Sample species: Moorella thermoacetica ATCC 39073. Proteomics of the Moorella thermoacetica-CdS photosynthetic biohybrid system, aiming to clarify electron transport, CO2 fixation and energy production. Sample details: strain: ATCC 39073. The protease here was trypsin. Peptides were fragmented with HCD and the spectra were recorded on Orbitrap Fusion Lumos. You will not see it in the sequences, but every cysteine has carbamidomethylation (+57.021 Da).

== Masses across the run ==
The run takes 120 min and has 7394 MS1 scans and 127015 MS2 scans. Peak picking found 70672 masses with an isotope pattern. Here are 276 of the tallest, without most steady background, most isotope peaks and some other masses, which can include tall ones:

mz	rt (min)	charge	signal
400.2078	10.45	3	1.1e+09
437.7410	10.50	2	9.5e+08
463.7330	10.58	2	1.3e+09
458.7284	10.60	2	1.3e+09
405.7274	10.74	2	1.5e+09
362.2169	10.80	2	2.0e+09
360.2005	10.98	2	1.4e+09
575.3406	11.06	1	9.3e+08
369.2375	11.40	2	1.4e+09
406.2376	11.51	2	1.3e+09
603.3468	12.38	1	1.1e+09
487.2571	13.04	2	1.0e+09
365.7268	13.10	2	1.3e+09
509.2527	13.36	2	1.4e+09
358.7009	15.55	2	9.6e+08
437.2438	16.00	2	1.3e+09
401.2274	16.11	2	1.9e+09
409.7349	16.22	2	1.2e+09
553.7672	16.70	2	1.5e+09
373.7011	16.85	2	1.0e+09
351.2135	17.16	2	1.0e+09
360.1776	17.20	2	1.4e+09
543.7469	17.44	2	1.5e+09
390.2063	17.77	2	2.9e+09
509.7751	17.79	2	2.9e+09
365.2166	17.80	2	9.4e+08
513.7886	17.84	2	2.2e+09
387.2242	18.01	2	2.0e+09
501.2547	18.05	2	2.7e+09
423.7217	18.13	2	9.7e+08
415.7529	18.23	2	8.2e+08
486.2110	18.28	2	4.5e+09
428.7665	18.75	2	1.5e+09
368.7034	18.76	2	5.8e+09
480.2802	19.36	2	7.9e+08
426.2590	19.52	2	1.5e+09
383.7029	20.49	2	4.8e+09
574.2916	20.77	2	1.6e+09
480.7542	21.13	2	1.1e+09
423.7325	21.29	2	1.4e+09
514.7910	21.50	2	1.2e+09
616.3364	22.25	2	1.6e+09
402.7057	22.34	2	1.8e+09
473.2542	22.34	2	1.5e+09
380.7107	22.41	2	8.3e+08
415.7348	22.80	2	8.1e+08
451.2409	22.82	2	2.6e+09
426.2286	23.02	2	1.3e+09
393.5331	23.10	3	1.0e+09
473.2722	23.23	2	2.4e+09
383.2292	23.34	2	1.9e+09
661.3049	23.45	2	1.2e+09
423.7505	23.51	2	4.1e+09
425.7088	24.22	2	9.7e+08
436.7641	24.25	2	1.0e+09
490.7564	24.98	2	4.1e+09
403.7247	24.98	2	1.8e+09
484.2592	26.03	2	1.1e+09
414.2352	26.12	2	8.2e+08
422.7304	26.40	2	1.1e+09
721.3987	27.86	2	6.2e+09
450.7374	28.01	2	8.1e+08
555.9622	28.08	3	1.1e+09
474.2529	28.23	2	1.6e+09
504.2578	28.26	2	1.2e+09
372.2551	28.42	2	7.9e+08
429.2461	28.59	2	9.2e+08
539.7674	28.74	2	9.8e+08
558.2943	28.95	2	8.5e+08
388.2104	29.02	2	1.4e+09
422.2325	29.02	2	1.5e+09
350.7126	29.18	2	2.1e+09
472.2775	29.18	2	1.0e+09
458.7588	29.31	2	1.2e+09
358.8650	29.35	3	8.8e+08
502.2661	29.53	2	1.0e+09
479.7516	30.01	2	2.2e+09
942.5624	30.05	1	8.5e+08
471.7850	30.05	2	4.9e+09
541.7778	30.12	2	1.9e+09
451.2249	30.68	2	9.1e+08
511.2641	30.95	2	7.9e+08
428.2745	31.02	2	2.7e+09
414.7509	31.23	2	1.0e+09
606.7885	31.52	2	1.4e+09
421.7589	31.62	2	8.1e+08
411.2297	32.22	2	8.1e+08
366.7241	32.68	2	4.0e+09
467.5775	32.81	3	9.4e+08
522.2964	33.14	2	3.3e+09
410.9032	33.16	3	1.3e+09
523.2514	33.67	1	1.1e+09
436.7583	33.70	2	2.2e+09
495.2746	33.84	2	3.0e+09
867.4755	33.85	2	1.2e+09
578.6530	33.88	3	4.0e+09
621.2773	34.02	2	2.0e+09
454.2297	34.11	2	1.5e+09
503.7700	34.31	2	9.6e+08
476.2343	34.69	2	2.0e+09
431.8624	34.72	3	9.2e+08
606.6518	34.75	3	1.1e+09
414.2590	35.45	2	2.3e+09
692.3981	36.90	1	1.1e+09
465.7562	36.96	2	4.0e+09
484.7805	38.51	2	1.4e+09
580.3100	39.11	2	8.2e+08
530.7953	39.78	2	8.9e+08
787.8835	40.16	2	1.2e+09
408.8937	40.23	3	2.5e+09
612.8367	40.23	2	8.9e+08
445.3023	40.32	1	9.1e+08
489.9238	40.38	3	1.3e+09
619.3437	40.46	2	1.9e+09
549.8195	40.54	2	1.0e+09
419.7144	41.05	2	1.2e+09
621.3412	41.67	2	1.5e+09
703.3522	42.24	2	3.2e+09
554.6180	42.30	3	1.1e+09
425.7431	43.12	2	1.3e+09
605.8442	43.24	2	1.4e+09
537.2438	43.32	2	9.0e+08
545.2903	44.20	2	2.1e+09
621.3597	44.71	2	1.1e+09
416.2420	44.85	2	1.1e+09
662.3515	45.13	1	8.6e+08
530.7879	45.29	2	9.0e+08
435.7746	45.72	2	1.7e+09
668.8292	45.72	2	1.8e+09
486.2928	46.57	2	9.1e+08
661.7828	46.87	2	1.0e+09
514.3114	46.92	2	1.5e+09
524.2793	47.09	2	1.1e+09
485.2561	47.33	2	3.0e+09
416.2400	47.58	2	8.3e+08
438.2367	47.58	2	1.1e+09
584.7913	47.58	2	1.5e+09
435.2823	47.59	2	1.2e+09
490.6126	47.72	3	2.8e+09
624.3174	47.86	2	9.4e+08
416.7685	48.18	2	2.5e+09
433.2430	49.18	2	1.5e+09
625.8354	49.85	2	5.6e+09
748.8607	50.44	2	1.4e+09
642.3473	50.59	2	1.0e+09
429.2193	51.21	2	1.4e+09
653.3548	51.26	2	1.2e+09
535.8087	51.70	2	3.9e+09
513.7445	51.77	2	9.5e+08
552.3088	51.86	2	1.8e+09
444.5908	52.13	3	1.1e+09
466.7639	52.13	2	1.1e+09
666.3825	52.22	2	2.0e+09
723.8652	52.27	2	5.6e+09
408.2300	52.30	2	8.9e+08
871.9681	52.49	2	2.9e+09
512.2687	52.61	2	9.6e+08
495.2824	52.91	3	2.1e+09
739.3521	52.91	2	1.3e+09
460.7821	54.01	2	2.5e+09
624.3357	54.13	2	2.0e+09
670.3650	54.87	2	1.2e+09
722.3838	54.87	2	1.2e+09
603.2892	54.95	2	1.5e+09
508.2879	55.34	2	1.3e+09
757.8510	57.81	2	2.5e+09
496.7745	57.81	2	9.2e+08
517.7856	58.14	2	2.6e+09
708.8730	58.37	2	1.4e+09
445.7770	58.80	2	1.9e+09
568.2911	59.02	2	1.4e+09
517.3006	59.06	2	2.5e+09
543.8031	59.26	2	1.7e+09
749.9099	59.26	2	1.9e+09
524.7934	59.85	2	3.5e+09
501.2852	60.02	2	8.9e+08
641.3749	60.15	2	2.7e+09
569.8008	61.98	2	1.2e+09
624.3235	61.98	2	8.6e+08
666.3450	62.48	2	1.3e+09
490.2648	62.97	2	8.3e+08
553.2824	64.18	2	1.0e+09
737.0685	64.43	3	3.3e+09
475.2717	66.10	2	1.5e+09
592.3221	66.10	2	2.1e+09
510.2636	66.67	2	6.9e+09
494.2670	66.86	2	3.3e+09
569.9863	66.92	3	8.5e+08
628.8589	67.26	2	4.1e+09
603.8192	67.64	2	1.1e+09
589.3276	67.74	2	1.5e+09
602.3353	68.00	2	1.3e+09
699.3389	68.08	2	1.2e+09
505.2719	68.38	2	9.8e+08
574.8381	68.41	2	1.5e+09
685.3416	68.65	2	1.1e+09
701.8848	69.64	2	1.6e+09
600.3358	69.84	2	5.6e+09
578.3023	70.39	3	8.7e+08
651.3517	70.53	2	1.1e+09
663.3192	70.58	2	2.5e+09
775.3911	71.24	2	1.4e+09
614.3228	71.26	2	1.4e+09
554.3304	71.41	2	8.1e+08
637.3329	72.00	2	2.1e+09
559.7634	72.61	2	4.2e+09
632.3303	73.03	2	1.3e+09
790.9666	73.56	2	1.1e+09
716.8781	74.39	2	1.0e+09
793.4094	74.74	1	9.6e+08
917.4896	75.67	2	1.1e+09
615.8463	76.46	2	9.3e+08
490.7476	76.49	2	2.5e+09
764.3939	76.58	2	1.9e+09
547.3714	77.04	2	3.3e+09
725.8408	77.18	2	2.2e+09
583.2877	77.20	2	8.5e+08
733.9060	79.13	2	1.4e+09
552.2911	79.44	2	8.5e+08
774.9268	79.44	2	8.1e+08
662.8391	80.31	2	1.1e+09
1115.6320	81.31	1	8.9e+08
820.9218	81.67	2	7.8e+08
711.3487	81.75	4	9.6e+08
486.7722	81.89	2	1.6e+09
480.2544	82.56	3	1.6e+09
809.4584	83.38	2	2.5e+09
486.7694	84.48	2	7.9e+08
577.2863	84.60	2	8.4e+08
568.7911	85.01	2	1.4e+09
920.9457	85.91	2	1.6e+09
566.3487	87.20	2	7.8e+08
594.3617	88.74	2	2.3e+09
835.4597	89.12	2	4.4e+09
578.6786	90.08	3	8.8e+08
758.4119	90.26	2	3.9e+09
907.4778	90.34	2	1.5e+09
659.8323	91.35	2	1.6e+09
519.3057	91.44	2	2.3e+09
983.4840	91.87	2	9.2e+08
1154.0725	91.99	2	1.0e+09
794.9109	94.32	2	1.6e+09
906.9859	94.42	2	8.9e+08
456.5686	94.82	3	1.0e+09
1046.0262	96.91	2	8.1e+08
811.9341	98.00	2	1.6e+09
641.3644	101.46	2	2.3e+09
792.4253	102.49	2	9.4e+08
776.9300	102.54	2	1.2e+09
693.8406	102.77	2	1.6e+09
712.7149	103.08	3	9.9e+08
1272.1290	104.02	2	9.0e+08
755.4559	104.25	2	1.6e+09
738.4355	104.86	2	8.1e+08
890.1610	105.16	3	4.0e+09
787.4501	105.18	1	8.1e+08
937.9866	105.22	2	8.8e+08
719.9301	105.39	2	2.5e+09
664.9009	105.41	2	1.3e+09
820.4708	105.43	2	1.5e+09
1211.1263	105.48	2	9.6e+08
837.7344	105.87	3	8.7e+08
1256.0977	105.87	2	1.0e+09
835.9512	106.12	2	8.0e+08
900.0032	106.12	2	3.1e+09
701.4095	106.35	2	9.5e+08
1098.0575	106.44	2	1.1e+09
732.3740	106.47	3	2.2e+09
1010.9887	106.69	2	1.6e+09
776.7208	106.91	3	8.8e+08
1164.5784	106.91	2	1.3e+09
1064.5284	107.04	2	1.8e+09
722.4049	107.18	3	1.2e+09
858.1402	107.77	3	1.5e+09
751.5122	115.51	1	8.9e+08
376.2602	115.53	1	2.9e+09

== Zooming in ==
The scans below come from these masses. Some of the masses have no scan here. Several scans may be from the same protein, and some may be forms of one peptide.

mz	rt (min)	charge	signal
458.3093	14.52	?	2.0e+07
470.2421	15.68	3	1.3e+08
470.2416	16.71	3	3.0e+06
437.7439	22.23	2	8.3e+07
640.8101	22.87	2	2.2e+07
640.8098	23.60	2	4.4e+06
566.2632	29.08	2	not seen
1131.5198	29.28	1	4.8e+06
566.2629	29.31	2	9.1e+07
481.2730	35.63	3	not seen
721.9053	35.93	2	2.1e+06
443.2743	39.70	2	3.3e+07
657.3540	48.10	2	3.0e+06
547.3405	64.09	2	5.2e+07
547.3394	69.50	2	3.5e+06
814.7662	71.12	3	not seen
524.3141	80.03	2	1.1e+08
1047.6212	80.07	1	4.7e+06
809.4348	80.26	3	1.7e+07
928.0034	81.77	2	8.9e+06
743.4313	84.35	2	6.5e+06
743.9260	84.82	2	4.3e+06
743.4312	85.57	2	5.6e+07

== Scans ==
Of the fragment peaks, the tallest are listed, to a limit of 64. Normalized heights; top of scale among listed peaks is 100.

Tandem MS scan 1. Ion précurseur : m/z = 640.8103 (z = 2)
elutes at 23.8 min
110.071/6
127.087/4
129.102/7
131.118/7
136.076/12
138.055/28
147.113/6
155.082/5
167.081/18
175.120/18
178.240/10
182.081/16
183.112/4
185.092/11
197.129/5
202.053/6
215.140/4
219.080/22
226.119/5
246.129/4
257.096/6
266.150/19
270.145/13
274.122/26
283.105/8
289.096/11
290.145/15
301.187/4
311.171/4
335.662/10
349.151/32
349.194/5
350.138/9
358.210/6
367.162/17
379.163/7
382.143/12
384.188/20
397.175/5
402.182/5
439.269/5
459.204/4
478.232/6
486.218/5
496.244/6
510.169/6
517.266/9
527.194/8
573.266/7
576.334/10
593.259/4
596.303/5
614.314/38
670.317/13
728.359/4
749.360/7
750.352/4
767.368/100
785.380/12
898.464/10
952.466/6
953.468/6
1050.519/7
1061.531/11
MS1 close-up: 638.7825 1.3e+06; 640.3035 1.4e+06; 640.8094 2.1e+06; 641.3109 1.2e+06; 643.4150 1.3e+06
Peptide matches: {"ETPSVPPPADDR": 0.99}
Protein: Copper amine oxidase-like protein (Moth_1790, Q2RHJ8)
Marked peaks:
175.120 y_1 +R
290.145 y_2 +D
573.266 y_5 +PAD
670.317 y_6 +P
335.662 y_6(2+)
767.368 y_7 +P
384.188 y_7(2+)
953.468 y_9 +SV
1050.519 y_10 +P
749.360 y_7-H2O
750.352 y_7-NH3
397.175 b_4-H2O
496.244 b_5-H2O
266.150 PPA internal
478.232 PPPAD internal
593.259 PPPADD internal

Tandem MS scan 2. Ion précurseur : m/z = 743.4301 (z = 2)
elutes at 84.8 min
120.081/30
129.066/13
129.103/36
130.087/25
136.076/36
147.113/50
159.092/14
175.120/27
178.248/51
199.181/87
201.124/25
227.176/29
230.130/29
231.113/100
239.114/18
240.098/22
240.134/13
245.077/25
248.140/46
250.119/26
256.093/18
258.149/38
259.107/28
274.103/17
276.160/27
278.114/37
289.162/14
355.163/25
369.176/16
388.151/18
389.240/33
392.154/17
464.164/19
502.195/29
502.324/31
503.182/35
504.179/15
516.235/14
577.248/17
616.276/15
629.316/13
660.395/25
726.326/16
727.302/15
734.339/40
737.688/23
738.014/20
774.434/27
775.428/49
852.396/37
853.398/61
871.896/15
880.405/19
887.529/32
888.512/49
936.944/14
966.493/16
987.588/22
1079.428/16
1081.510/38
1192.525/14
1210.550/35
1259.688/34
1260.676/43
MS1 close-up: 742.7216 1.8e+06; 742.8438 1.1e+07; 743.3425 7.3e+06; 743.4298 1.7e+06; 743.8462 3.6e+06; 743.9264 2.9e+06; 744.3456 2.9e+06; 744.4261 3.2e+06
Peptide matches: {"LLDGTVINSAELLK": 0.90}
Protein: Copper amine oxidase-like protein (Moth_1790, Q2RHJ8)
Marked peaks:
147.113 y_1 +K
502.324 y_4 +ELL
660.395 y_6 +SA
774.434 y_7 +N
887.529 y_8 +I
1259.688 y_12
227.176 b_2 +LL
129.103 y_1-H2O
130.087 y_1-NH3
199.181 a_2

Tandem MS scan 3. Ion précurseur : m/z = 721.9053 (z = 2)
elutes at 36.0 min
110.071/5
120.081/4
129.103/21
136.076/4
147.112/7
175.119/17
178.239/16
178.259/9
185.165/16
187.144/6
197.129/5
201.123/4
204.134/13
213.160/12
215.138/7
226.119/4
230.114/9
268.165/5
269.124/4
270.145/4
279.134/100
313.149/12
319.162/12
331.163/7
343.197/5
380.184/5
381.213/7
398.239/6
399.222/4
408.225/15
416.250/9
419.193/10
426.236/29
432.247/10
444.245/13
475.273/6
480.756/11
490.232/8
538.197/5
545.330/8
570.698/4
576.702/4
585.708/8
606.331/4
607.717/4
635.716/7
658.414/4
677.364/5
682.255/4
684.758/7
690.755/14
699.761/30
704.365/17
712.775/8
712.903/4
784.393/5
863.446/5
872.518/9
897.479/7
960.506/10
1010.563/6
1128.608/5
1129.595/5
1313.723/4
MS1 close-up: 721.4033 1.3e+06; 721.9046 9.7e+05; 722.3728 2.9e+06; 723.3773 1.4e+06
Peptide matches: {"KNQGEVQIIIDGK at M+1": 0.90}
Protein: Copper amine oxidase-like protein (Moth_1790, Q2RHJ8)
Marked peaks:
147.112 y_1 +K
204.134 y_2 +G
319.162 y_3 +D
432.247 y_4 +I
545.330 y_5 +I
658.414 y_6 +I
1313.723 y_12
784.393 b_7
897.479 b_8 +I
1010.563 b_9 +I
129.103 y_1-H2O
226.119 b_2-NH3

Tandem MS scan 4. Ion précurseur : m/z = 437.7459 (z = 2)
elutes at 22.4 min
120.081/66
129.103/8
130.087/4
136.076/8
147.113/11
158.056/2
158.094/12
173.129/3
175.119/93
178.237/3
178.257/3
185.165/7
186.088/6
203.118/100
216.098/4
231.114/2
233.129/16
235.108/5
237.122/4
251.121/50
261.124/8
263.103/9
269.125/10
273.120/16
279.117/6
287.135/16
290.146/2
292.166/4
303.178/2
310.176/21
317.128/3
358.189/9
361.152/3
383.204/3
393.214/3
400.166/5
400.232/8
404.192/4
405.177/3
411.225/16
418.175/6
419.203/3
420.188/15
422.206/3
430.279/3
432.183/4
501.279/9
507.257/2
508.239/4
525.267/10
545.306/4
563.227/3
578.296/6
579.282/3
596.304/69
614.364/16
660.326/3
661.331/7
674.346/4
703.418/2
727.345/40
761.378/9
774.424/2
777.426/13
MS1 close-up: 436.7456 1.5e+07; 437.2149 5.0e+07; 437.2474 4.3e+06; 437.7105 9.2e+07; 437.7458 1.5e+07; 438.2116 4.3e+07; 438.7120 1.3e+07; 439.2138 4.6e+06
Peptide matches: {"PYITPAGR": 0.90}
Protein: Copper amine oxidase-like protein (Moth_1790, Q2RHJ8)
Marked peaks:
175.119 y_1 +R
303.178 y_3 +AG
400.232 y_4 +P
501.279 y_5 +T
614.364 y_6 +I
777.426 y_7 +Y
261.124 b_2 +PY
158.094 y_1-NH3
383.204 y_4-NH3
233.129 a_2
136.076 imm. Y

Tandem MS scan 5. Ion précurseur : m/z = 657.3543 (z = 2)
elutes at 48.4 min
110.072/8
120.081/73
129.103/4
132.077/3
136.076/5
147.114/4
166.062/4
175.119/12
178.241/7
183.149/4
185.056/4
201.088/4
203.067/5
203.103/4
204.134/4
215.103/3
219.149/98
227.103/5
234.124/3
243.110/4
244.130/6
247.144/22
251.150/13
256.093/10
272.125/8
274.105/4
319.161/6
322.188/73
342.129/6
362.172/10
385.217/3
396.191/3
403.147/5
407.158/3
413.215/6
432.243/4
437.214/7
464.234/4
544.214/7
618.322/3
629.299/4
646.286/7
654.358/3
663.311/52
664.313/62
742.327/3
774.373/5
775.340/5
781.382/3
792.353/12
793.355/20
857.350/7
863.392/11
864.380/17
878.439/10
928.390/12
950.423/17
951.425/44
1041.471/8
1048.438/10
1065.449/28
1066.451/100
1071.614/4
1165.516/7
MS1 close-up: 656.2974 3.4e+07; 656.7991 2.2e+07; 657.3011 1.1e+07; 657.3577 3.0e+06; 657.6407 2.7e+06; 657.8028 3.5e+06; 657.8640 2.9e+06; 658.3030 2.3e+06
Peptide matches: {"NQGEVQIIIDGK": 0.90}
Protein: Copper amine oxidase-like protein (Moth_1790, Q2RHJ8)
Marked peaks:
147.114 y_1 +K
204.134 y_2 +G
319.161 y_3 +D
432.243 y_4 +I
1071.614 y_10
243.110 b_2 +NQ
129.103 y_1-H2O
Likely also present: FVDSAEPEDFR, charge 2, m/z 656.30; its peaks: y_1 175.119, b_2 247.144, y_2 322.188, b_3 362.172, y_3 437.214, y_5 663.311, y_6 792.353, y_7 863.392, y_8 950.423, y_9 1065.449

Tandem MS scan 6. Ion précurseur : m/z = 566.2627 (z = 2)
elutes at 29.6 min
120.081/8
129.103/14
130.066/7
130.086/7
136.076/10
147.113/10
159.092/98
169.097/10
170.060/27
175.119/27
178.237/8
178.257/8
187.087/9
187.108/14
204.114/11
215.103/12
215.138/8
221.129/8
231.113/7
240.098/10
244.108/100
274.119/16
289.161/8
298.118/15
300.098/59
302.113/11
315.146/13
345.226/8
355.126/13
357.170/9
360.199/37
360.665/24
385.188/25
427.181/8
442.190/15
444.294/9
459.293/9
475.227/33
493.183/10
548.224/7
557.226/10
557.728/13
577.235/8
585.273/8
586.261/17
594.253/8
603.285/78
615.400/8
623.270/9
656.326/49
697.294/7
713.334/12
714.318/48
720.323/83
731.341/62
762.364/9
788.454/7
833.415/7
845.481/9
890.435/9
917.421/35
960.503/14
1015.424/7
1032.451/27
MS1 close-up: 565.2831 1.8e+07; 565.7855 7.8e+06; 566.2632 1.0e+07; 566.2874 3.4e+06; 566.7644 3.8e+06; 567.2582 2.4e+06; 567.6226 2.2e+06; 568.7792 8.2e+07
Peptide matches: {"VDWQQDANR": 0.99}
Protein: Copper amine oxidase-like protein (Moth_1790, Q2RHJ8)
Marked peaks:
175.119 y_1 +R
289.161 y_2 +N
360.199 y_3 +A
475.227 y_4 +D
603.285 y_5 +Q
731.341 y_6 +Q
917.421 y_7 +W
1032.451 y_8 +D
215.103 b_2 +VD
585.273 y_5-H2O
586.261 y_5-NH3
713.334 y_6-H2O
714.318 y_6-NH3
357.170 y_6-H2O(2+)
1015.424 y_8-NH3
187.108 a_2
274.119 DW-CO internal
302.113 DW internal
315.146 WQ internal
159.092 imm. W

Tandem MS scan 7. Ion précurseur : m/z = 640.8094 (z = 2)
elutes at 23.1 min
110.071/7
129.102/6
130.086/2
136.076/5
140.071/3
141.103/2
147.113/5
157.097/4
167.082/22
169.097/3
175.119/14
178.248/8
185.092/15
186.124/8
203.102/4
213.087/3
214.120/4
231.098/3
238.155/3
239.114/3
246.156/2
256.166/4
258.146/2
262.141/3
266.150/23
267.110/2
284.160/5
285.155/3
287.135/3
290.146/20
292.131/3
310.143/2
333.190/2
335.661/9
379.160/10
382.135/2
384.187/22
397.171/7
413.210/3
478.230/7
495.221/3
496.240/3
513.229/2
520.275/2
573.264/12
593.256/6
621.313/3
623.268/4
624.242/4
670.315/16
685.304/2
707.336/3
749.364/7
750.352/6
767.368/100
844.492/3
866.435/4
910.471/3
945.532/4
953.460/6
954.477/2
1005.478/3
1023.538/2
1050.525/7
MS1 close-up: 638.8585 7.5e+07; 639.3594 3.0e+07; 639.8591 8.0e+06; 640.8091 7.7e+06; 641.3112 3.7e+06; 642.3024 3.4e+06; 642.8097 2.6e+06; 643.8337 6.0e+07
Same precursor as scan 1. Shared peaks include scan 1's y_2, y_5, y_6, y_6(2+), y_7, y_7(2+), y_9 and y_10.
Peptide matches: {"ETPSVPPPADDR": 0.99}
Protein: Copper amine oxidase-like protein (Moth_1790, Q2RHJ8)
Marked peaks:
175.119 y_1 +R
290.146 y_2 +D
573.264 y_5 +PAD
670.315 y_6 +P
335.661 y_6(2+)
767.368 y_7 +P
384.187 y_7(2+)
866.435 y_8 +V
953.460 y_9 +S
1050.525 y_10 +P
231.098 b_2 +ET
749.364 y_7-H2O
213.087 b_2-H2O
310.143 b_3-H2O
397.171 b_4-H2O
496.240 b_5-H2O
203.102 a_2
141.103 PA-CO internal
157.097 PS-CO internal
167.082 PS-H2O internal
169.097 PA internal
185.092 PS internal
266.150 PPA internal
284.160 PSV internal
478.230 PPPAD internal
593.256 PPPADD internal

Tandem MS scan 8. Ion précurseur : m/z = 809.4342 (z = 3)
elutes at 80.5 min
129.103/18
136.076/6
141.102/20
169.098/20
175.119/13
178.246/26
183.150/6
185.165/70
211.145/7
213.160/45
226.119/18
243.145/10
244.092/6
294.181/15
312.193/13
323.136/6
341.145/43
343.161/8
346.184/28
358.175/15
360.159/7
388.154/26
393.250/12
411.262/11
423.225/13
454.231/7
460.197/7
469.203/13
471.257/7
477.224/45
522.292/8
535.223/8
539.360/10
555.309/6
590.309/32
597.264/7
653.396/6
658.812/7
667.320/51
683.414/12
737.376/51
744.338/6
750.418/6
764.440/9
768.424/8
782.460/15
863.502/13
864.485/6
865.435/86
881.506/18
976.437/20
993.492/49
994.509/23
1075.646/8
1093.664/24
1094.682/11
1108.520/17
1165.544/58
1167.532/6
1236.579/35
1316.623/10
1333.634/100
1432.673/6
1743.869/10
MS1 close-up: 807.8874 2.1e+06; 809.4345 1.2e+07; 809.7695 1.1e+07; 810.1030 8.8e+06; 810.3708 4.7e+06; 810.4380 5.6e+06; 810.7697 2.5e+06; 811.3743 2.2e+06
Peptide matches: {"LVIDNKPLTVPAGDQGAFIMGNR": 0.95}
Protein: Copper amine oxidase-like protein (Moth_1790, Q2RHJ8)
Marked peaks:
175.119 y_1 +R
346.184 y_3 +GN
477.224 y_4 +M
590.309 y_5 +I
737.376 y_6 +F
865.435 y_8 +GA
993.492 y_9 +Q
1108.520 y_10 +D
1165.544 y_11 +G
1236.579 y_12 +A
1333.634 y_13 +P
667.320 y_13(2+)
213.160 b_2 +LV
555.309 b_5 +IDN
683.414 b_6 +K
1093.664 b_10
460.197 y_4-NH3
658.812 y_13-NH3(2+)
1075.646 b_10-H2O
185.165 a_2
141.102 PA-CO internal
169.098 PA internal
183.150 PL-CO internal
211.145 PL internal
226.119 PAG internal
243.145 NK internal
244.092 DQ internal
294.181 PLT-H2O internal
312.193 PLT internal
341.145 PAGD internal
343.161 IDN internal
358.175 DNK internal
411.262 PLTV internal
469.203 PAGDQ internal
471.257 IDNK internal

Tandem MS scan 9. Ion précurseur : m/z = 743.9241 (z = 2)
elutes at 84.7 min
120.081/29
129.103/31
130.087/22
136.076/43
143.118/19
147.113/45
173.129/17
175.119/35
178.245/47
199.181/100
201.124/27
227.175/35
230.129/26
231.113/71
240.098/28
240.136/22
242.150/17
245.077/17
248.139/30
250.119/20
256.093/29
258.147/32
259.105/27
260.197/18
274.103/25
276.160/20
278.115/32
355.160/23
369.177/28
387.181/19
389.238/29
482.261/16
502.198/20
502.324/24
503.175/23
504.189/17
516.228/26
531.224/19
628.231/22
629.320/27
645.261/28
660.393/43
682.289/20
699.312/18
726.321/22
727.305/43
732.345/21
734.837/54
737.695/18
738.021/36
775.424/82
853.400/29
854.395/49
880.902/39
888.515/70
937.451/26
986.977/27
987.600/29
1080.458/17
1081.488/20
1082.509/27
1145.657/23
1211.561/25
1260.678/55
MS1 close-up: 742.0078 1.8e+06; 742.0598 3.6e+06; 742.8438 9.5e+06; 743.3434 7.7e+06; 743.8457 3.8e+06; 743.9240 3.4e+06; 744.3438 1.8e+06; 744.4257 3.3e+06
Compared with scan 2, the neutral mass is about 0.99 Da heavier. Recurring here: scan 2's b_2, y_1, y_4 and y_6. Moved by the same mass: scan 2's y_7 to 775.424, y_8 to 888.515, y_12 to 1260.678.
Peptide matches: {"LLDGTVIN[+0.9840]SAELLK": 0.98}
Protein: Copper amine oxidase-like protein (Moth_1790, Q2RHJ8)
Marked peaks:
147.113 y_1 +K
260.197 y_2 +L
502.324 y_4 +EL
660.393 y_6 +SA
775.424 y_7 +N[+0.9840]
888.515 y_8 +I
1145.657 y_11 +GTV
1260.678 y_12 +D
227.175 b_2 +LL
129.103 y_1-H2O
130.087 y_1-NH3
482.261 b_5-H2O
199.181 a_2
240.136 GTV-H2O internal
256.093 DGT-H2O internal
258.147 GTV internal
274.103 DGT internal

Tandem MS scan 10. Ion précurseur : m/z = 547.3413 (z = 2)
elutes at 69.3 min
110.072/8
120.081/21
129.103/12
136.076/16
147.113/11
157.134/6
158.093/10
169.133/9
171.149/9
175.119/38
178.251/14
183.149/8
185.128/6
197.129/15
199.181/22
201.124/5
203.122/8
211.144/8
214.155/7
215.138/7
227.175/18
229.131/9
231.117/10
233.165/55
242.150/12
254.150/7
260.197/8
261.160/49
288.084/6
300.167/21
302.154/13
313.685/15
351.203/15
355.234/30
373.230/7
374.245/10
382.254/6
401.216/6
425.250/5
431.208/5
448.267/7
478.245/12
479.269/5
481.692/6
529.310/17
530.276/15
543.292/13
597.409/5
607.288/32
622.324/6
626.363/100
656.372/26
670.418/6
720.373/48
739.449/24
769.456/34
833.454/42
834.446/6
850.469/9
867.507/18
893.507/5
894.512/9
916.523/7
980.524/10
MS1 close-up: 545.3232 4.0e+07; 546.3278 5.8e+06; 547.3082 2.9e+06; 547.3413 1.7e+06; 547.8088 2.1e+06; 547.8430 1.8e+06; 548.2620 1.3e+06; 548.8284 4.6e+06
Peptide matches: {"ILQLPPSLGR": 0.99}
Protein: Copper amine oxidase-like protein (Moth_1790, Q2RHJ8)
Marked peaks:
175.119 y_1 +R
529.310 y_5
626.363 y_6 +P
313.685 y_6(2+)
739.449 y_7 +L
867.507 y_8 +Q
227.175 b_2 +IL
355.234 b_3 +Q
158.093 y_1-NH3
425.250 y_8-H2O(2+)
199.181 a_2

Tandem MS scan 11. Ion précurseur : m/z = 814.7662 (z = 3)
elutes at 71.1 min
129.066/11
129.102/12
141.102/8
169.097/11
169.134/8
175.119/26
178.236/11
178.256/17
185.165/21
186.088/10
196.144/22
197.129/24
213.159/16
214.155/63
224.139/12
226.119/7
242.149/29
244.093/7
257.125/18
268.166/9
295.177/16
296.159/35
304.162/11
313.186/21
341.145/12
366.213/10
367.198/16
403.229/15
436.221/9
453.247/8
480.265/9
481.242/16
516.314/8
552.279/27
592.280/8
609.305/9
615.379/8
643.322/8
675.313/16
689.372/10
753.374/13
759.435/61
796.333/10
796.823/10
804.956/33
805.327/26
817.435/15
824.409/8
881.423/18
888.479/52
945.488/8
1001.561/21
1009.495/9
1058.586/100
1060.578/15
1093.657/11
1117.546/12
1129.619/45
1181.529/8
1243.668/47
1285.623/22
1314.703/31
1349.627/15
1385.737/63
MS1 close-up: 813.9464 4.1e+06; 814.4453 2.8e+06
Compared with scan 8, the neutral mass is about 16.00 Da heavier. Recurring here: that scan's b_2, b_10 and y_1. Moved by the same mass: scan 8's y_6 to 753.374, y_8 to 881.423, y_9 to 1009.495, y_11 to 1181.529, y_13 to 1349.627.
Peptide matches: {"LVIDNKPLTVPAGDQGAFIM[+15.9949]GNR": 0.90}
Protein: Copper amine oxidase-like protein (Moth_1790, Q2RHJ8)
Marked peaks:
175.119 y_1 +R
753.374 y_6
824.409 y_7 +A
881.423 y_8 +G
1009.495 y_9 +Q
1181.529 y_11 +GD
1349.627 y_13 +PA
675.313 y_13(2+)
213.159 b_2 +LV
1093.657 b_10
689.372 y_6-CH4SO
817.435 y_8-CH4SO
945.488 y_9-CH4SO
1285.623 y_13-CH4SO
185.165 a_2
Likely also present: QIAANAGLEGSVIVER, charge 2, m/z 813.94; its peaks: b_2 242.149, y_2 304.162, b_3 313.186, y_3 403.229, y_4 516.314, y_5 615.379, y_7 759.435, y_8 888.479, y_9 1001.561, y_10 1058.586, y_11 1129.619, y_12 1243.668, y_13 1314.703, y_14 1385.737

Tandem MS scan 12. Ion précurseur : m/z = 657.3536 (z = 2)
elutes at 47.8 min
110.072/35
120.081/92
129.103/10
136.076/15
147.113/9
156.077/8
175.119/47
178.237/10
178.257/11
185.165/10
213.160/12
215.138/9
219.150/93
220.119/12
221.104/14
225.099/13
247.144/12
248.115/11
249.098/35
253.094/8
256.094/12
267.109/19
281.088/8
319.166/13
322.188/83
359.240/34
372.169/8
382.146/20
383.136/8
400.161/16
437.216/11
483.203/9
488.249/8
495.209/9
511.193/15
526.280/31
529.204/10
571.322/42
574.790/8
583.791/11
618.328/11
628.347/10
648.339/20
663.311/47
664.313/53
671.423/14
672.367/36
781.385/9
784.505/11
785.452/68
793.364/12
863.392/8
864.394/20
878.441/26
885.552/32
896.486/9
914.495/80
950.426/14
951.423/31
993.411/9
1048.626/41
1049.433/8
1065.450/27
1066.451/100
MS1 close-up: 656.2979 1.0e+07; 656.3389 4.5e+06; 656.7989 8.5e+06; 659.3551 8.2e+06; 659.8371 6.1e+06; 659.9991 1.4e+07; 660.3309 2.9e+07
Peptide matches: {"NQGEVQIIIDGK": 0.40}
Protein: Copper amine oxidase-like protein (Moth_1790, Q2RHJ8), if the peptide is right
Marked peaks:
147.113 y_1 +K
319.166 y_3 +DG
885.552 y_8
129.103 y_1-H2O
225.099 b_2-H2O
648.339 p-H2O(2+)
Likely also present: FVDSAEPEDFR, charge 2, m/z 656.30; its peaks: y_1 175.119, b_2 247.144, y_2 322.188, y_3 437.216, y_5 663.311, y_7 863.392, y_8 950.426, y_9 1065.450

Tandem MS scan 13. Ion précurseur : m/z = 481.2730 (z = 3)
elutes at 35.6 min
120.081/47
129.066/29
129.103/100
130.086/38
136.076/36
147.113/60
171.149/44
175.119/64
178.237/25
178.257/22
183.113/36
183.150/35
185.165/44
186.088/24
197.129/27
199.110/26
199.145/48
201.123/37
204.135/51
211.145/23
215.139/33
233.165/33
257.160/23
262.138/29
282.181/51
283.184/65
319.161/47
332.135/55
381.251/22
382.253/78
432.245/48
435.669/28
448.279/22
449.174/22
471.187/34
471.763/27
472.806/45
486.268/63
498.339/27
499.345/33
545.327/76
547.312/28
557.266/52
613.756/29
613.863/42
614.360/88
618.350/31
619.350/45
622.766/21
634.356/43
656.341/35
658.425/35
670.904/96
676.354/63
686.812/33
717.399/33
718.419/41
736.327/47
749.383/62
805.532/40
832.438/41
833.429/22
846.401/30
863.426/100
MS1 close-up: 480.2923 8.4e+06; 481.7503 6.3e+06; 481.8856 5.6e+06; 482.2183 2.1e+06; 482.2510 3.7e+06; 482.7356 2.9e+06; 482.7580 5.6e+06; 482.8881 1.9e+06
Relative to scan 5, the neutral mass is about 128.10 Da heavier. The peaks in common include that scan's y_1, y_2, y_3 and y_4.
Peptide matches: {"KNQGEVQIIIDGK": 0.99}
Protein: Copper amine oxidase-like protein (Moth_1790, Q2RHJ8)
Marked peaks:
147.113 y_1 +K
204.135 y_2 +G
319.161 y_3 +D
432.245 y_4 +I
545.327 y_5 +I
658.425 y_6 +I
557.266 b_5
656.341 b_6 +V
129.103 y_1-H2O
130.086 y_1-NH3
Likely also present: VNDWSTIK, charge 2, m/z 481.75; its peaks: y_4 448.279, y_5 634.356, y_6 749.383, y_7 863.426

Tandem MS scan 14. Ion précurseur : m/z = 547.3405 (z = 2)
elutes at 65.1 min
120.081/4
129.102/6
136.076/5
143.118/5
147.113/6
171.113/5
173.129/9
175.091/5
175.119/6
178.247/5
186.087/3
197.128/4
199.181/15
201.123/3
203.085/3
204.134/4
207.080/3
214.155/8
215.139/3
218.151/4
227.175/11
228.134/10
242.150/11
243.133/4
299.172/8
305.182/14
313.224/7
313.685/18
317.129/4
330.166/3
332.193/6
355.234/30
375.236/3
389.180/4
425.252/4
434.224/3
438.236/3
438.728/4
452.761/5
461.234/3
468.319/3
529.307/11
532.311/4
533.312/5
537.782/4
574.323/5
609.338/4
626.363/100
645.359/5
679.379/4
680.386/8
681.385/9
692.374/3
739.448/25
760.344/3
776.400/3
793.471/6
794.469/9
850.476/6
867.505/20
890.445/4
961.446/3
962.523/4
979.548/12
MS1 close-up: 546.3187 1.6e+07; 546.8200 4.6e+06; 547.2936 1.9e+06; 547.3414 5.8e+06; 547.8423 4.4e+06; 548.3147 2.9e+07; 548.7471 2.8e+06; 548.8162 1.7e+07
The same precursor as scan 10, but 4 min earlier. Shared peaks include that scan's b_2, b_3, y_1, y_5, y_6, y_6(2+), y_7 and y_8.
Peptide matches: {"ILQLPPSLGR": 0.99}
Protein: Copper amine oxidase-like protein (Moth_1790, Q2RHJ8)
Marked peaks:
175.119 y_1 +R
529.307 y_5
626.363 y_6 +P
313.685 y_6(2+)
739.448 y_7 +L
867.505 y_8 +Q
227.175 b_2 +IL
355.234 b_3 +Q
468.319 b_4 +L
609.338 y_6-NH3
850.476 y_8-NH3
425.252 y_8-H2O(2+)
199.181 a_2
143.118 LG-CO internal
171.113 LG internal
173.129 SL-CO internal
201.123 SL internal
214.155 LQ-CO internal
242.150 LQ internal

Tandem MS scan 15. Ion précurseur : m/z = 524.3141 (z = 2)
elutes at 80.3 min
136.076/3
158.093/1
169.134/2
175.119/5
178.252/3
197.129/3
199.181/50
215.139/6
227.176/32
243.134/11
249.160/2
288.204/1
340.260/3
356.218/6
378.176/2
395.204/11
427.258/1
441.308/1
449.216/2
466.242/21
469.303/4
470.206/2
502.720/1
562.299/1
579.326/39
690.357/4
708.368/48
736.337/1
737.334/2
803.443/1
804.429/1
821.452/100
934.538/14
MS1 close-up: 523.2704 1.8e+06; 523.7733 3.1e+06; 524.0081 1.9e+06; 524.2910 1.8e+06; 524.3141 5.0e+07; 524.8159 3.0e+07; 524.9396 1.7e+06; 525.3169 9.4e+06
Peptide matches: {"LLLELAGYR": 0.99}
Protein: Copper amine oxidase-like protein (Moth_1790, Q2RHJ8)
Marked peaks:
175.119 y_1 +R
395.204 y_3 +GY
466.242 y_4 +A
579.326 y_5 +L
708.368 y_6 +E
821.452 y_7 +L
934.538 y_8 +L
227.176 b_2 +LL
340.260 b_3 +L
469.303 b_4 +E
158.093 y_1-NH3
378.176 y_3-NH3
449.216 y_4-NH3
562.299 y_5-NH3
690.357 y_6-H2O
803.443 y_7-H2O
804.429 y_7-NH3
199.181 a_2
441.308 a_4
215.139 LE-CO internal
243.134 LE internal
356.218 LLE internal
427.258 LELA internal
136.076 imm. Y

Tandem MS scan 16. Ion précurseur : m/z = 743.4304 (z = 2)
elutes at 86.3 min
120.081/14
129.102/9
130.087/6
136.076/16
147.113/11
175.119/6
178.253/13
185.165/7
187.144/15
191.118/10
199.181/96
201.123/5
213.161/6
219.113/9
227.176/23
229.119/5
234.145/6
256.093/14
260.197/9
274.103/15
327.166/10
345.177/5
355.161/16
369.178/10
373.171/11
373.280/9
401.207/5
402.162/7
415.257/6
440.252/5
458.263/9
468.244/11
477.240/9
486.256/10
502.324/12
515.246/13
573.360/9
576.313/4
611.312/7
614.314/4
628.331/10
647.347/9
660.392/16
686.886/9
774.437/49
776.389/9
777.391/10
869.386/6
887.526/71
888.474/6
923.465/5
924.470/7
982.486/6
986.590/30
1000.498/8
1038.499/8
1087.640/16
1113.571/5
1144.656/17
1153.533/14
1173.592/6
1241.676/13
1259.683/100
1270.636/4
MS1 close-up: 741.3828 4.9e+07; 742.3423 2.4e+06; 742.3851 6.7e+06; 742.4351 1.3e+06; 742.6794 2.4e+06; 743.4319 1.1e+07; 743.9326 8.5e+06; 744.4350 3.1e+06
Same precursor as scan 2. Recurring here: scan 2's b_2, y_1, y_4, y_6, y_7, y_8 and y_12.
Peptide matches: {"LLDGTVINSAELLK": 0.99}
Protein: Copper amine oxidase-like protein (Moth_1790, Q2RHJ8)
Marked peaks:
147.113 y_1 +K
260.197 y_2 +L
373.280 y_3 +L
502.324 y_4 +E
573.360 y_5 +A
660.392 y_6 +S
774.437 y_7 +N
887.526 y_8 +I
986.590 y_9 +V
1087.640 y_10 +T
1144.656 y_11 +G
1259.683 y_12 +D
686.886 y_13(2+) +L
227.176 b_2 +LL
1113.571 b_11
129.102 y_1-H2O
130.087 y_1-NH3
1241.676 y_12-H2O
199.181 a_2
185.165 VI-CO internal
201.123 TV internal
213.161 VI internal
229.119 LD internal
256.093 DGT-H2O internal
274.103 DGT internal
373.171 DGTV internal
402.162 NSAE internal

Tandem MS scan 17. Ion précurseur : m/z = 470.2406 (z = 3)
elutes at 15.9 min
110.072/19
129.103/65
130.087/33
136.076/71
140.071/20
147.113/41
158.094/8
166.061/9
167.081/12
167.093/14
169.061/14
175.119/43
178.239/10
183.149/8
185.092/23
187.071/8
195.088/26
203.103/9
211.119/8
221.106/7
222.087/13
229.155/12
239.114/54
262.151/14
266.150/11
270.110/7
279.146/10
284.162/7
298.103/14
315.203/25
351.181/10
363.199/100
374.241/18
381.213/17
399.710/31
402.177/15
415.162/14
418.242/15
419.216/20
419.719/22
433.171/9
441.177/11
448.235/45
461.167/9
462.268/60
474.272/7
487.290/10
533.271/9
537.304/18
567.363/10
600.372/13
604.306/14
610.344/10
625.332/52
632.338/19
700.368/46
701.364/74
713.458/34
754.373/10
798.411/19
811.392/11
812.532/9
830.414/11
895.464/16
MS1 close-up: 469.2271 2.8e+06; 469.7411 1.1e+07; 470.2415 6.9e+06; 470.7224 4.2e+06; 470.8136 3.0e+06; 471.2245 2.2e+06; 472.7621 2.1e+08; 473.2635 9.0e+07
Relative to scan 1, the neutral mass is about 128.09 Da heavier. Moved by the same mass, divided by the ion's charge: scan 1's y_2 to 418.242 (y_3 here), y_5 to 701.364 (y_6 here), y_6 to 798.411 (y_7 here), y_6(2+) to 399.710 (y_7(2+) here), y_7 to 895.464 (y_8 here).
Peptide matches: {"ETPSVPPPADDRK": 0.99}
Protein: Copper amine oxidase-like protein (Moth_1790, Q2RHJ8)
Marked peaks:
147.113 y_1 +K
418.242 y_3 +DR
533.271 y_4 +D
604.306 y_5 +A
701.364 y_6 +P
351.181 y_6(2+)
798.411 y_7 +P
399.710 y_7(2+)
895.464 y_8 +P
448.235 y_8(2+)
129.103 y_1-H2O
130.087 y_1-NH3
203.103 a_2
266.150 PPA internal
284.162 PSV internal
381.213 PSVP internal
Likely also present: EGEYVTSR, charge 2, m/z 470.72; its peaks: y_1 175.119, b_2 187.071, y_2 262.151, y_3 363.199, y_4 462.268, y_5 625.332, y_6 754.373, y_7 811.392

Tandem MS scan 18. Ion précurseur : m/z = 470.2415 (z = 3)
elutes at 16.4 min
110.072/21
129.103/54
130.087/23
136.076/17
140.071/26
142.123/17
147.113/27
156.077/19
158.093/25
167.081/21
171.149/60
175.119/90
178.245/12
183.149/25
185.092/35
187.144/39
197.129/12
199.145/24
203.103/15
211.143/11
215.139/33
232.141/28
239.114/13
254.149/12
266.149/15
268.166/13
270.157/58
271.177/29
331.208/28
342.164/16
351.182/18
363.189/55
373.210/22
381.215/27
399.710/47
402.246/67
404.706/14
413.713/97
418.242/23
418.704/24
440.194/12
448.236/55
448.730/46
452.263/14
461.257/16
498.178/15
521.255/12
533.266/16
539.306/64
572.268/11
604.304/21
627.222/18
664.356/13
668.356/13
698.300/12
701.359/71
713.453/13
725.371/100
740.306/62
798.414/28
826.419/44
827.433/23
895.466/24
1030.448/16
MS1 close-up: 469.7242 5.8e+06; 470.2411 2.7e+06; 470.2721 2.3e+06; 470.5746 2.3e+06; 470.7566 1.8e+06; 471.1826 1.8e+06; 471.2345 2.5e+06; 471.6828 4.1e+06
The same precursor as scan 17. The peaks in common include that scan's y_4, y_5, y_6, y_6(2+), y_7, y_7(2+), y_8 and y_8(2+).
Peptide matches: {"ETPSVPPPADDRK": 0.99}
Protein: Copper amine oxidase-like protein (Moth_1790, Q2RHJ8)
Marked peaks:
147.113 y_1 +K
418.242 y_3 +DR
533.266 y_4 +D
604.304 y_5 +A
701.359 y_6 +P
351.182 y_6(2+)
798.414 y_7 +P
399.710 y_7(2+)
895.466 y_8 +P
448.236 y_8(2+)
129.103 y_1-H2O
130.087 y_1-NH3
203.103 a_2

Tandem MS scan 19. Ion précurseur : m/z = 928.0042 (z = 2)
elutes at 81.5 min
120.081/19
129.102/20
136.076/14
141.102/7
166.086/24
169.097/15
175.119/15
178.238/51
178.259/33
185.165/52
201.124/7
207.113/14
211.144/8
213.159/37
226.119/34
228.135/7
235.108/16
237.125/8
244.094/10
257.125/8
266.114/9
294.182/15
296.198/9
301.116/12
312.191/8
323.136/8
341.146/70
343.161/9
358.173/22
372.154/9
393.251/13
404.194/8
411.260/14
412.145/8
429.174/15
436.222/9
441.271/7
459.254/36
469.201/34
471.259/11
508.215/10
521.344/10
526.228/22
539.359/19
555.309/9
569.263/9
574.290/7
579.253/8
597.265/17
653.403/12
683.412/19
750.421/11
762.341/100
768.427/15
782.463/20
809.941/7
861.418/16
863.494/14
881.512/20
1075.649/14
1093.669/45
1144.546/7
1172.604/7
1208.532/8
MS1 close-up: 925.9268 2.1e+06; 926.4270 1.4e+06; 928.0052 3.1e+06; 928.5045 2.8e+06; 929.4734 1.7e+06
Relative to scan 8, this peptide measures about 571.29 Da lighter. Shared peaks include scan 8's b_2, b_5, b_6 and b_10. Shifted by that mass: scan 8's y_6 to 166.086 (y_1 here), y_13 to 762.341 (y_8 here).
Peptide matches: {"LVIDNKPLTVPAGDQGAF": 0.90}
Protein: Copper amine oxidase-like protein (Moth_1790, Q2RHJ8)
Marked peaks:
166.086 y_1 +F
237.125 y_2 +A
762.341 y_8
861.418 y_9 +V
1172.604 y_12 +PLT
213.159 b_2 +LV
441.271 b_4 +ID
555.309 b_5 +N
683.412 b_6 +K
1093.669 b_10
809.941 b_16(2+)
404.194 y_4-H2O
1075.649 b_10-H2O
185.165 a_2
226.119 PAG internal
244.094 AGD internal
257.125 QGA internal
294.182 PLT-H2O internal
301.116 GDQ internal
312.191 PLT internal
341.146 PAGD internal
343.161 IDN internal
358.173 DNK internal
372.154 AGDQ internal
411.260 PLTV internal
469.201 PAGDQ internal
471.259 IDNK internal
526.228 PAGDQG internal
120.081 imm. F

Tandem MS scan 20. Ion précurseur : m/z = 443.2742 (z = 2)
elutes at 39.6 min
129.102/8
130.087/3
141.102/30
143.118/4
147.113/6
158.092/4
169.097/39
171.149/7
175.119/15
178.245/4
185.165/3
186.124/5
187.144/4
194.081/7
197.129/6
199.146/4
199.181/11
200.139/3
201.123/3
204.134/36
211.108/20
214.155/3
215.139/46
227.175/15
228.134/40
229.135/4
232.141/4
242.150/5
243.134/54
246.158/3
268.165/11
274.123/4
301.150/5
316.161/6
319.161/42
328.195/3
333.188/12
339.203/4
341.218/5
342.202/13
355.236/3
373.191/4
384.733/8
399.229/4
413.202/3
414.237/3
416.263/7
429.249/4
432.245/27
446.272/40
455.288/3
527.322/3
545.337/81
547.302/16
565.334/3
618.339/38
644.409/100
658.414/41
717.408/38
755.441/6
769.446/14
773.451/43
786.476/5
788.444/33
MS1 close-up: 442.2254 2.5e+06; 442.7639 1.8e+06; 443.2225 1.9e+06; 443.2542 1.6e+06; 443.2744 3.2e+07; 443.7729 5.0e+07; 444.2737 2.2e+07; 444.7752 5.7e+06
Peptide matches: {"VQILIDGK": 0.50, "VQIIIDGK": 0.50}
Mass alone cannot separate the I and L versions.
Protein: Copper amine oxidase-like protein (Moth_1790, Q2RHJ8)
Marked peaks for the first candidate:
147.113 y_1 +K
204.134 y_2 +G
319.161 y_3 +D
432.245 y_4 +I
658.414 y_6 +IL
786.476 y_7 +Q
228.134 b_2 +VQ
341.218 b_3 +I
129.102 y_1-H2O
130.087 y_1-NH3
186.124 y_2-H2O
301.150 y_3-H2O
414.237 y_4-H2O
527.322 y_5-H2O
769.446 y_7-NH3
384.733 y_7-H2O(2+)
211.108 b_2-NH3
200.139 a_2
342.202 LID internal
355.236 QIL internal
455.288 ILID internal
229.135 b_2+i

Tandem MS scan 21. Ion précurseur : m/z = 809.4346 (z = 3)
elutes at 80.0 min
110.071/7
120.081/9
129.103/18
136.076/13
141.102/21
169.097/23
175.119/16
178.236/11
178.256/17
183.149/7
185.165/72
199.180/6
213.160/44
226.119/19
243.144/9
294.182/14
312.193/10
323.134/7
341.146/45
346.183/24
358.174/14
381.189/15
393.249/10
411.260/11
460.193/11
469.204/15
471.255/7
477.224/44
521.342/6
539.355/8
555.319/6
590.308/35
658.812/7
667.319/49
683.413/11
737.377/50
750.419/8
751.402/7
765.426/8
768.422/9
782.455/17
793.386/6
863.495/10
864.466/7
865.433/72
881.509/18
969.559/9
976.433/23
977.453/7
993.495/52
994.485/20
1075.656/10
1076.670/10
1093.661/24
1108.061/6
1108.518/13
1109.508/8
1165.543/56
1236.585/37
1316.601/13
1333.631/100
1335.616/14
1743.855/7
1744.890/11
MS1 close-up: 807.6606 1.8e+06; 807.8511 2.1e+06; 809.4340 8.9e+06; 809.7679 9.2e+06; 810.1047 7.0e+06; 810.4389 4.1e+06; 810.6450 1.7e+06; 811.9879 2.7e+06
The same precursor as scan 8 and at about the same time. Recurring here: scan 8's y_6, y_8, y_9, y_10, y_11, y_12, y_13 and y_13(2+).
Peptide matches: {"LVIDNKPLTVPAGDQGAFIMGNR": 0.98}
Protein: Copper amine oxidase-like protein (Moth_1790, Q2RHJ8)
Marked peaks:
175.119 y_1 +R
346.183 y_3 +GN
477.224 y_4 +M
590.308 y_5 +I
737.377 y_6 +F
865.433 y_8 +GA
993.495 y_9 +Q
1108.518 y_10 +D
1165.543 y_11 +G
1236.585 y_12 +A
1333.631 y_13 +P
667.319 y_13(2+)
213.160 b_2 +LV
555.319 b_5 +IDN
683.413 b_6 +K
1093.661 b_10
460.193 y_4-NH3
1316.601 y_13-NH3
658.812 y_13-NH3(2+)
1075.656 b_10-H2O
185.165 a_2
141.102 PA-CO internal
169.097 PA internal
226.119 PAG internal
243.144 NK internal
294.182 PLT-H2O internal
312.193 PLT internal
341.146 PAGD internal
358.174 DNK internal
411.260 PLTV internal
469.204 PAGDQ internal
471.255 IDNK internal
120.081 imm. F

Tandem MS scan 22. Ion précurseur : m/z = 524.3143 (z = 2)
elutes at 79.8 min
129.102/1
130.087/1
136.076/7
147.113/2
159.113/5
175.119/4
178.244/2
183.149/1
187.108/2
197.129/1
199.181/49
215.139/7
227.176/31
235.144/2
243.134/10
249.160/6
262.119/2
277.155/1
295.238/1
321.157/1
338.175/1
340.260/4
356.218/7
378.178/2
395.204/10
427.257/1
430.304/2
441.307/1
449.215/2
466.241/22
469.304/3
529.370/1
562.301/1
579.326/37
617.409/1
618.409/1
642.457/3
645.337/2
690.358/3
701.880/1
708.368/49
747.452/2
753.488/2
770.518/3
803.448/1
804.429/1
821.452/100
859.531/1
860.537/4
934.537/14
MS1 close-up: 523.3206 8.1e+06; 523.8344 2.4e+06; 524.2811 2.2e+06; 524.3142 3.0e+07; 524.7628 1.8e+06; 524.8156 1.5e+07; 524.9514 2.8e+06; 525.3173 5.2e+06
The same precursor as scan 15 and at about the same time. Recurring here: scan 15's b_4, y_1, y_3, y_4, y_5, y_6, y_7 and y_8.
Peptide matches: {"LLLELAGYR": 0.99}
Protein: Copper amine oxidase-like protein (Moth_1790, Q2RHJ8)
Marked peaks:
175.119 y_1 +R
395.204 y_3 +GY
466.241 y_4 +A
579.326 y_5 +L
708.368 y_6 +E
821.452 y_7 +L
934.537 y_8 +L
227.176 b_2 +LL
340.260 b_3 +L
469.304 b_4 +E
321.157 y_2-NH3
378.178 y_3-NH3
449.215 y_4-NH3
562.301 y_5-NH3
690.358 y_6-H2O
803.448 y_7-H2O
804.429 y_7-NH3
199.181 a_2
441.307 a_4
215.139 LE-CO internal
243.134 LE internal
356.218 LLE internal
427.257 LELA internal
136.076 imm. Y
Likely also present: YLQLVGIIK, charge 2, m/z 523.84; its peaks: y_1 147.113, b_2 277.155, y_4 430.304, y_5 529.370, y_6 642.457, y_7 770.518

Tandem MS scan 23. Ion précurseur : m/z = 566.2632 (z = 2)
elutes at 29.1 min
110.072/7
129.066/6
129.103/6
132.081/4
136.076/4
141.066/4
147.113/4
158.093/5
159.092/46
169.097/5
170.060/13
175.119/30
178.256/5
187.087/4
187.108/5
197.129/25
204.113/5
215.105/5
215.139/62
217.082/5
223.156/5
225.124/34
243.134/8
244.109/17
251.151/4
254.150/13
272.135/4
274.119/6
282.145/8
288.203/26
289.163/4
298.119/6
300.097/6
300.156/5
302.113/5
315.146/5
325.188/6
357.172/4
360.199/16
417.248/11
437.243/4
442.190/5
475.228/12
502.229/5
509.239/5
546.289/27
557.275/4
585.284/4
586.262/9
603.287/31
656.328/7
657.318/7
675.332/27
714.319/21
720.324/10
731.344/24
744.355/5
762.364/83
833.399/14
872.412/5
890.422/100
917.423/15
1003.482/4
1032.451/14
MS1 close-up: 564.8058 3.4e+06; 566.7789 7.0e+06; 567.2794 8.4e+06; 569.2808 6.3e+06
The same precursor as scan 6 and at about the same time. Shared peaks include scan 6's y_1, y_2, y_3, y_4, y_5, y_6, y_7 and y_8.
Peptide matches: {"VDWQQDANR": 0.99}
Protein: Copper amine oxidase-like protein (Moth_1790, Q2RHJ8)
Marked peaks:
175.119 y_1 +R
289.163 y_2 +N
360.199 y_3 +A
475.228 y_4 +D
603.287 y_5 +Q
731.344 y_6 +Q
917.423 y_7 +W
1032.451 y_8 +D
215.105 b_2 +VD
158.093 y_1-NH3
272.135 y_2-NH3
586.262 y_5-NH3
714.319 y_6-NH3
357.172 y_6-H2O(2+)
187.108 a_2
159.092 imm. W
Likely also present: ELGASEEEIR, charge 2, m/z 566.78; its peaks: b_2 243.134, y_2 288.203, b_3 300.156, y_3 417.248, y_4 546.289, y_5 675.332, y_6 762.364, y_7 833.399, y_8 890.422

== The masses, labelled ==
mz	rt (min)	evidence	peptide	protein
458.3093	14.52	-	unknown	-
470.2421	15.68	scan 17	ETPSVPPPADDRK	Copper amine oxidase-like protein (Q2RHJ8)
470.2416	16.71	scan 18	ETPSVPPPADDRK	Copper amine oxidase-like protein (Q2RHJ8)
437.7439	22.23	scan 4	PYITPAGR	Copper amine oxidase-like protein (Q2RHJ8)
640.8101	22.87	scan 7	ETPSVPPPADDR	Copper amine oxidase-like protein (Q2RHJ8)
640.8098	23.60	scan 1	ETPSVPPPADDR	Copper amine oxidase-like protein (Q2RHJ8)
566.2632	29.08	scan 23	VDWQQDANR	Copper amine oxidase-like protein (Q2RHJ8)
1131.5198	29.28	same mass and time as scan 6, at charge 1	VDWQQDANR	Copper amine oxidase-like protein (Q2RHJ8)
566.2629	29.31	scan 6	VDWQQDANR	Copper amine oxidase-like protein (Q2RHJ8)
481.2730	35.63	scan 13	KNQGEVQIIIDGK	Copper amine oxidase-like protein (Q2RHJ8)
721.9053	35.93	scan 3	KNQGEVQIIIDGK at M+1	Copper amine oxidase-like protein (Q2RHJ8)
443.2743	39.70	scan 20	VQILIDGK (I or L uncertain)	Copper amine oxidase-like protein (Q2RHJ8)
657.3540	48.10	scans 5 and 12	NQGEVQIIIDGK	Copper amine oxidase-like protein (Q2RHJ8)
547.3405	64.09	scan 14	ILQLPPSLGR	Copper amine oxidase-like protein (Q2RHJ8)
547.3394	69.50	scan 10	ILQLPPSLGR	Copper amine oxidase-like protein (Q2RHJ8)
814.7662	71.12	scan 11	LVIDNKPLTVPAGDQGAFIM[+15.9949]GNR	Copper amine oxidase-like protein (Q2RHJ8)
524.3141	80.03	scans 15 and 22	LLLELAGYR	Copper amine oxidase-like protein (Q2RHJ8)
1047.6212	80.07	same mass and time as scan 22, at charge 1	LLLELAGYR	Copper amine oxidase-like protein (Q2RHJ8)
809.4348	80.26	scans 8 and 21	LVIDNKPLTVPAGDQGAFIMGNR	Copper amine oxidase-like protein (Q2RHJ8)
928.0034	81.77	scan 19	LVIDNKPLTVPAGDQGAF	Copper amine oxidase-like protein (Q2RHJ8)
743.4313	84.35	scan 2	LLDGTVINSAELLK	Copper amine oxidase-like protein (Q2RHJ8)
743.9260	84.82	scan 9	LLDGTVIN[+0.9840]SAELLK	Copper amine oxidase-like protein (Q2RHJ8)
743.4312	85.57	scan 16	LLDGTVINSAELLK	Copper amine oxidase-like protein (Q2RHJ8)

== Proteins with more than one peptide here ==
- Scans 1, 2, 3, 4, 5, 6, 7, 8, 9, 10, 11, 13, 14, 15, 16, 17, 18, 19, 20, 21, 22 and 23: 12 peptides of Copper amine oxidase-like protein (Moth_1790, Q2RHJ8). These scans cover residues 38-60, 76-84, 91-133, 167-175 and 180-193 of its 428 residues. Scan 12 may belong here too.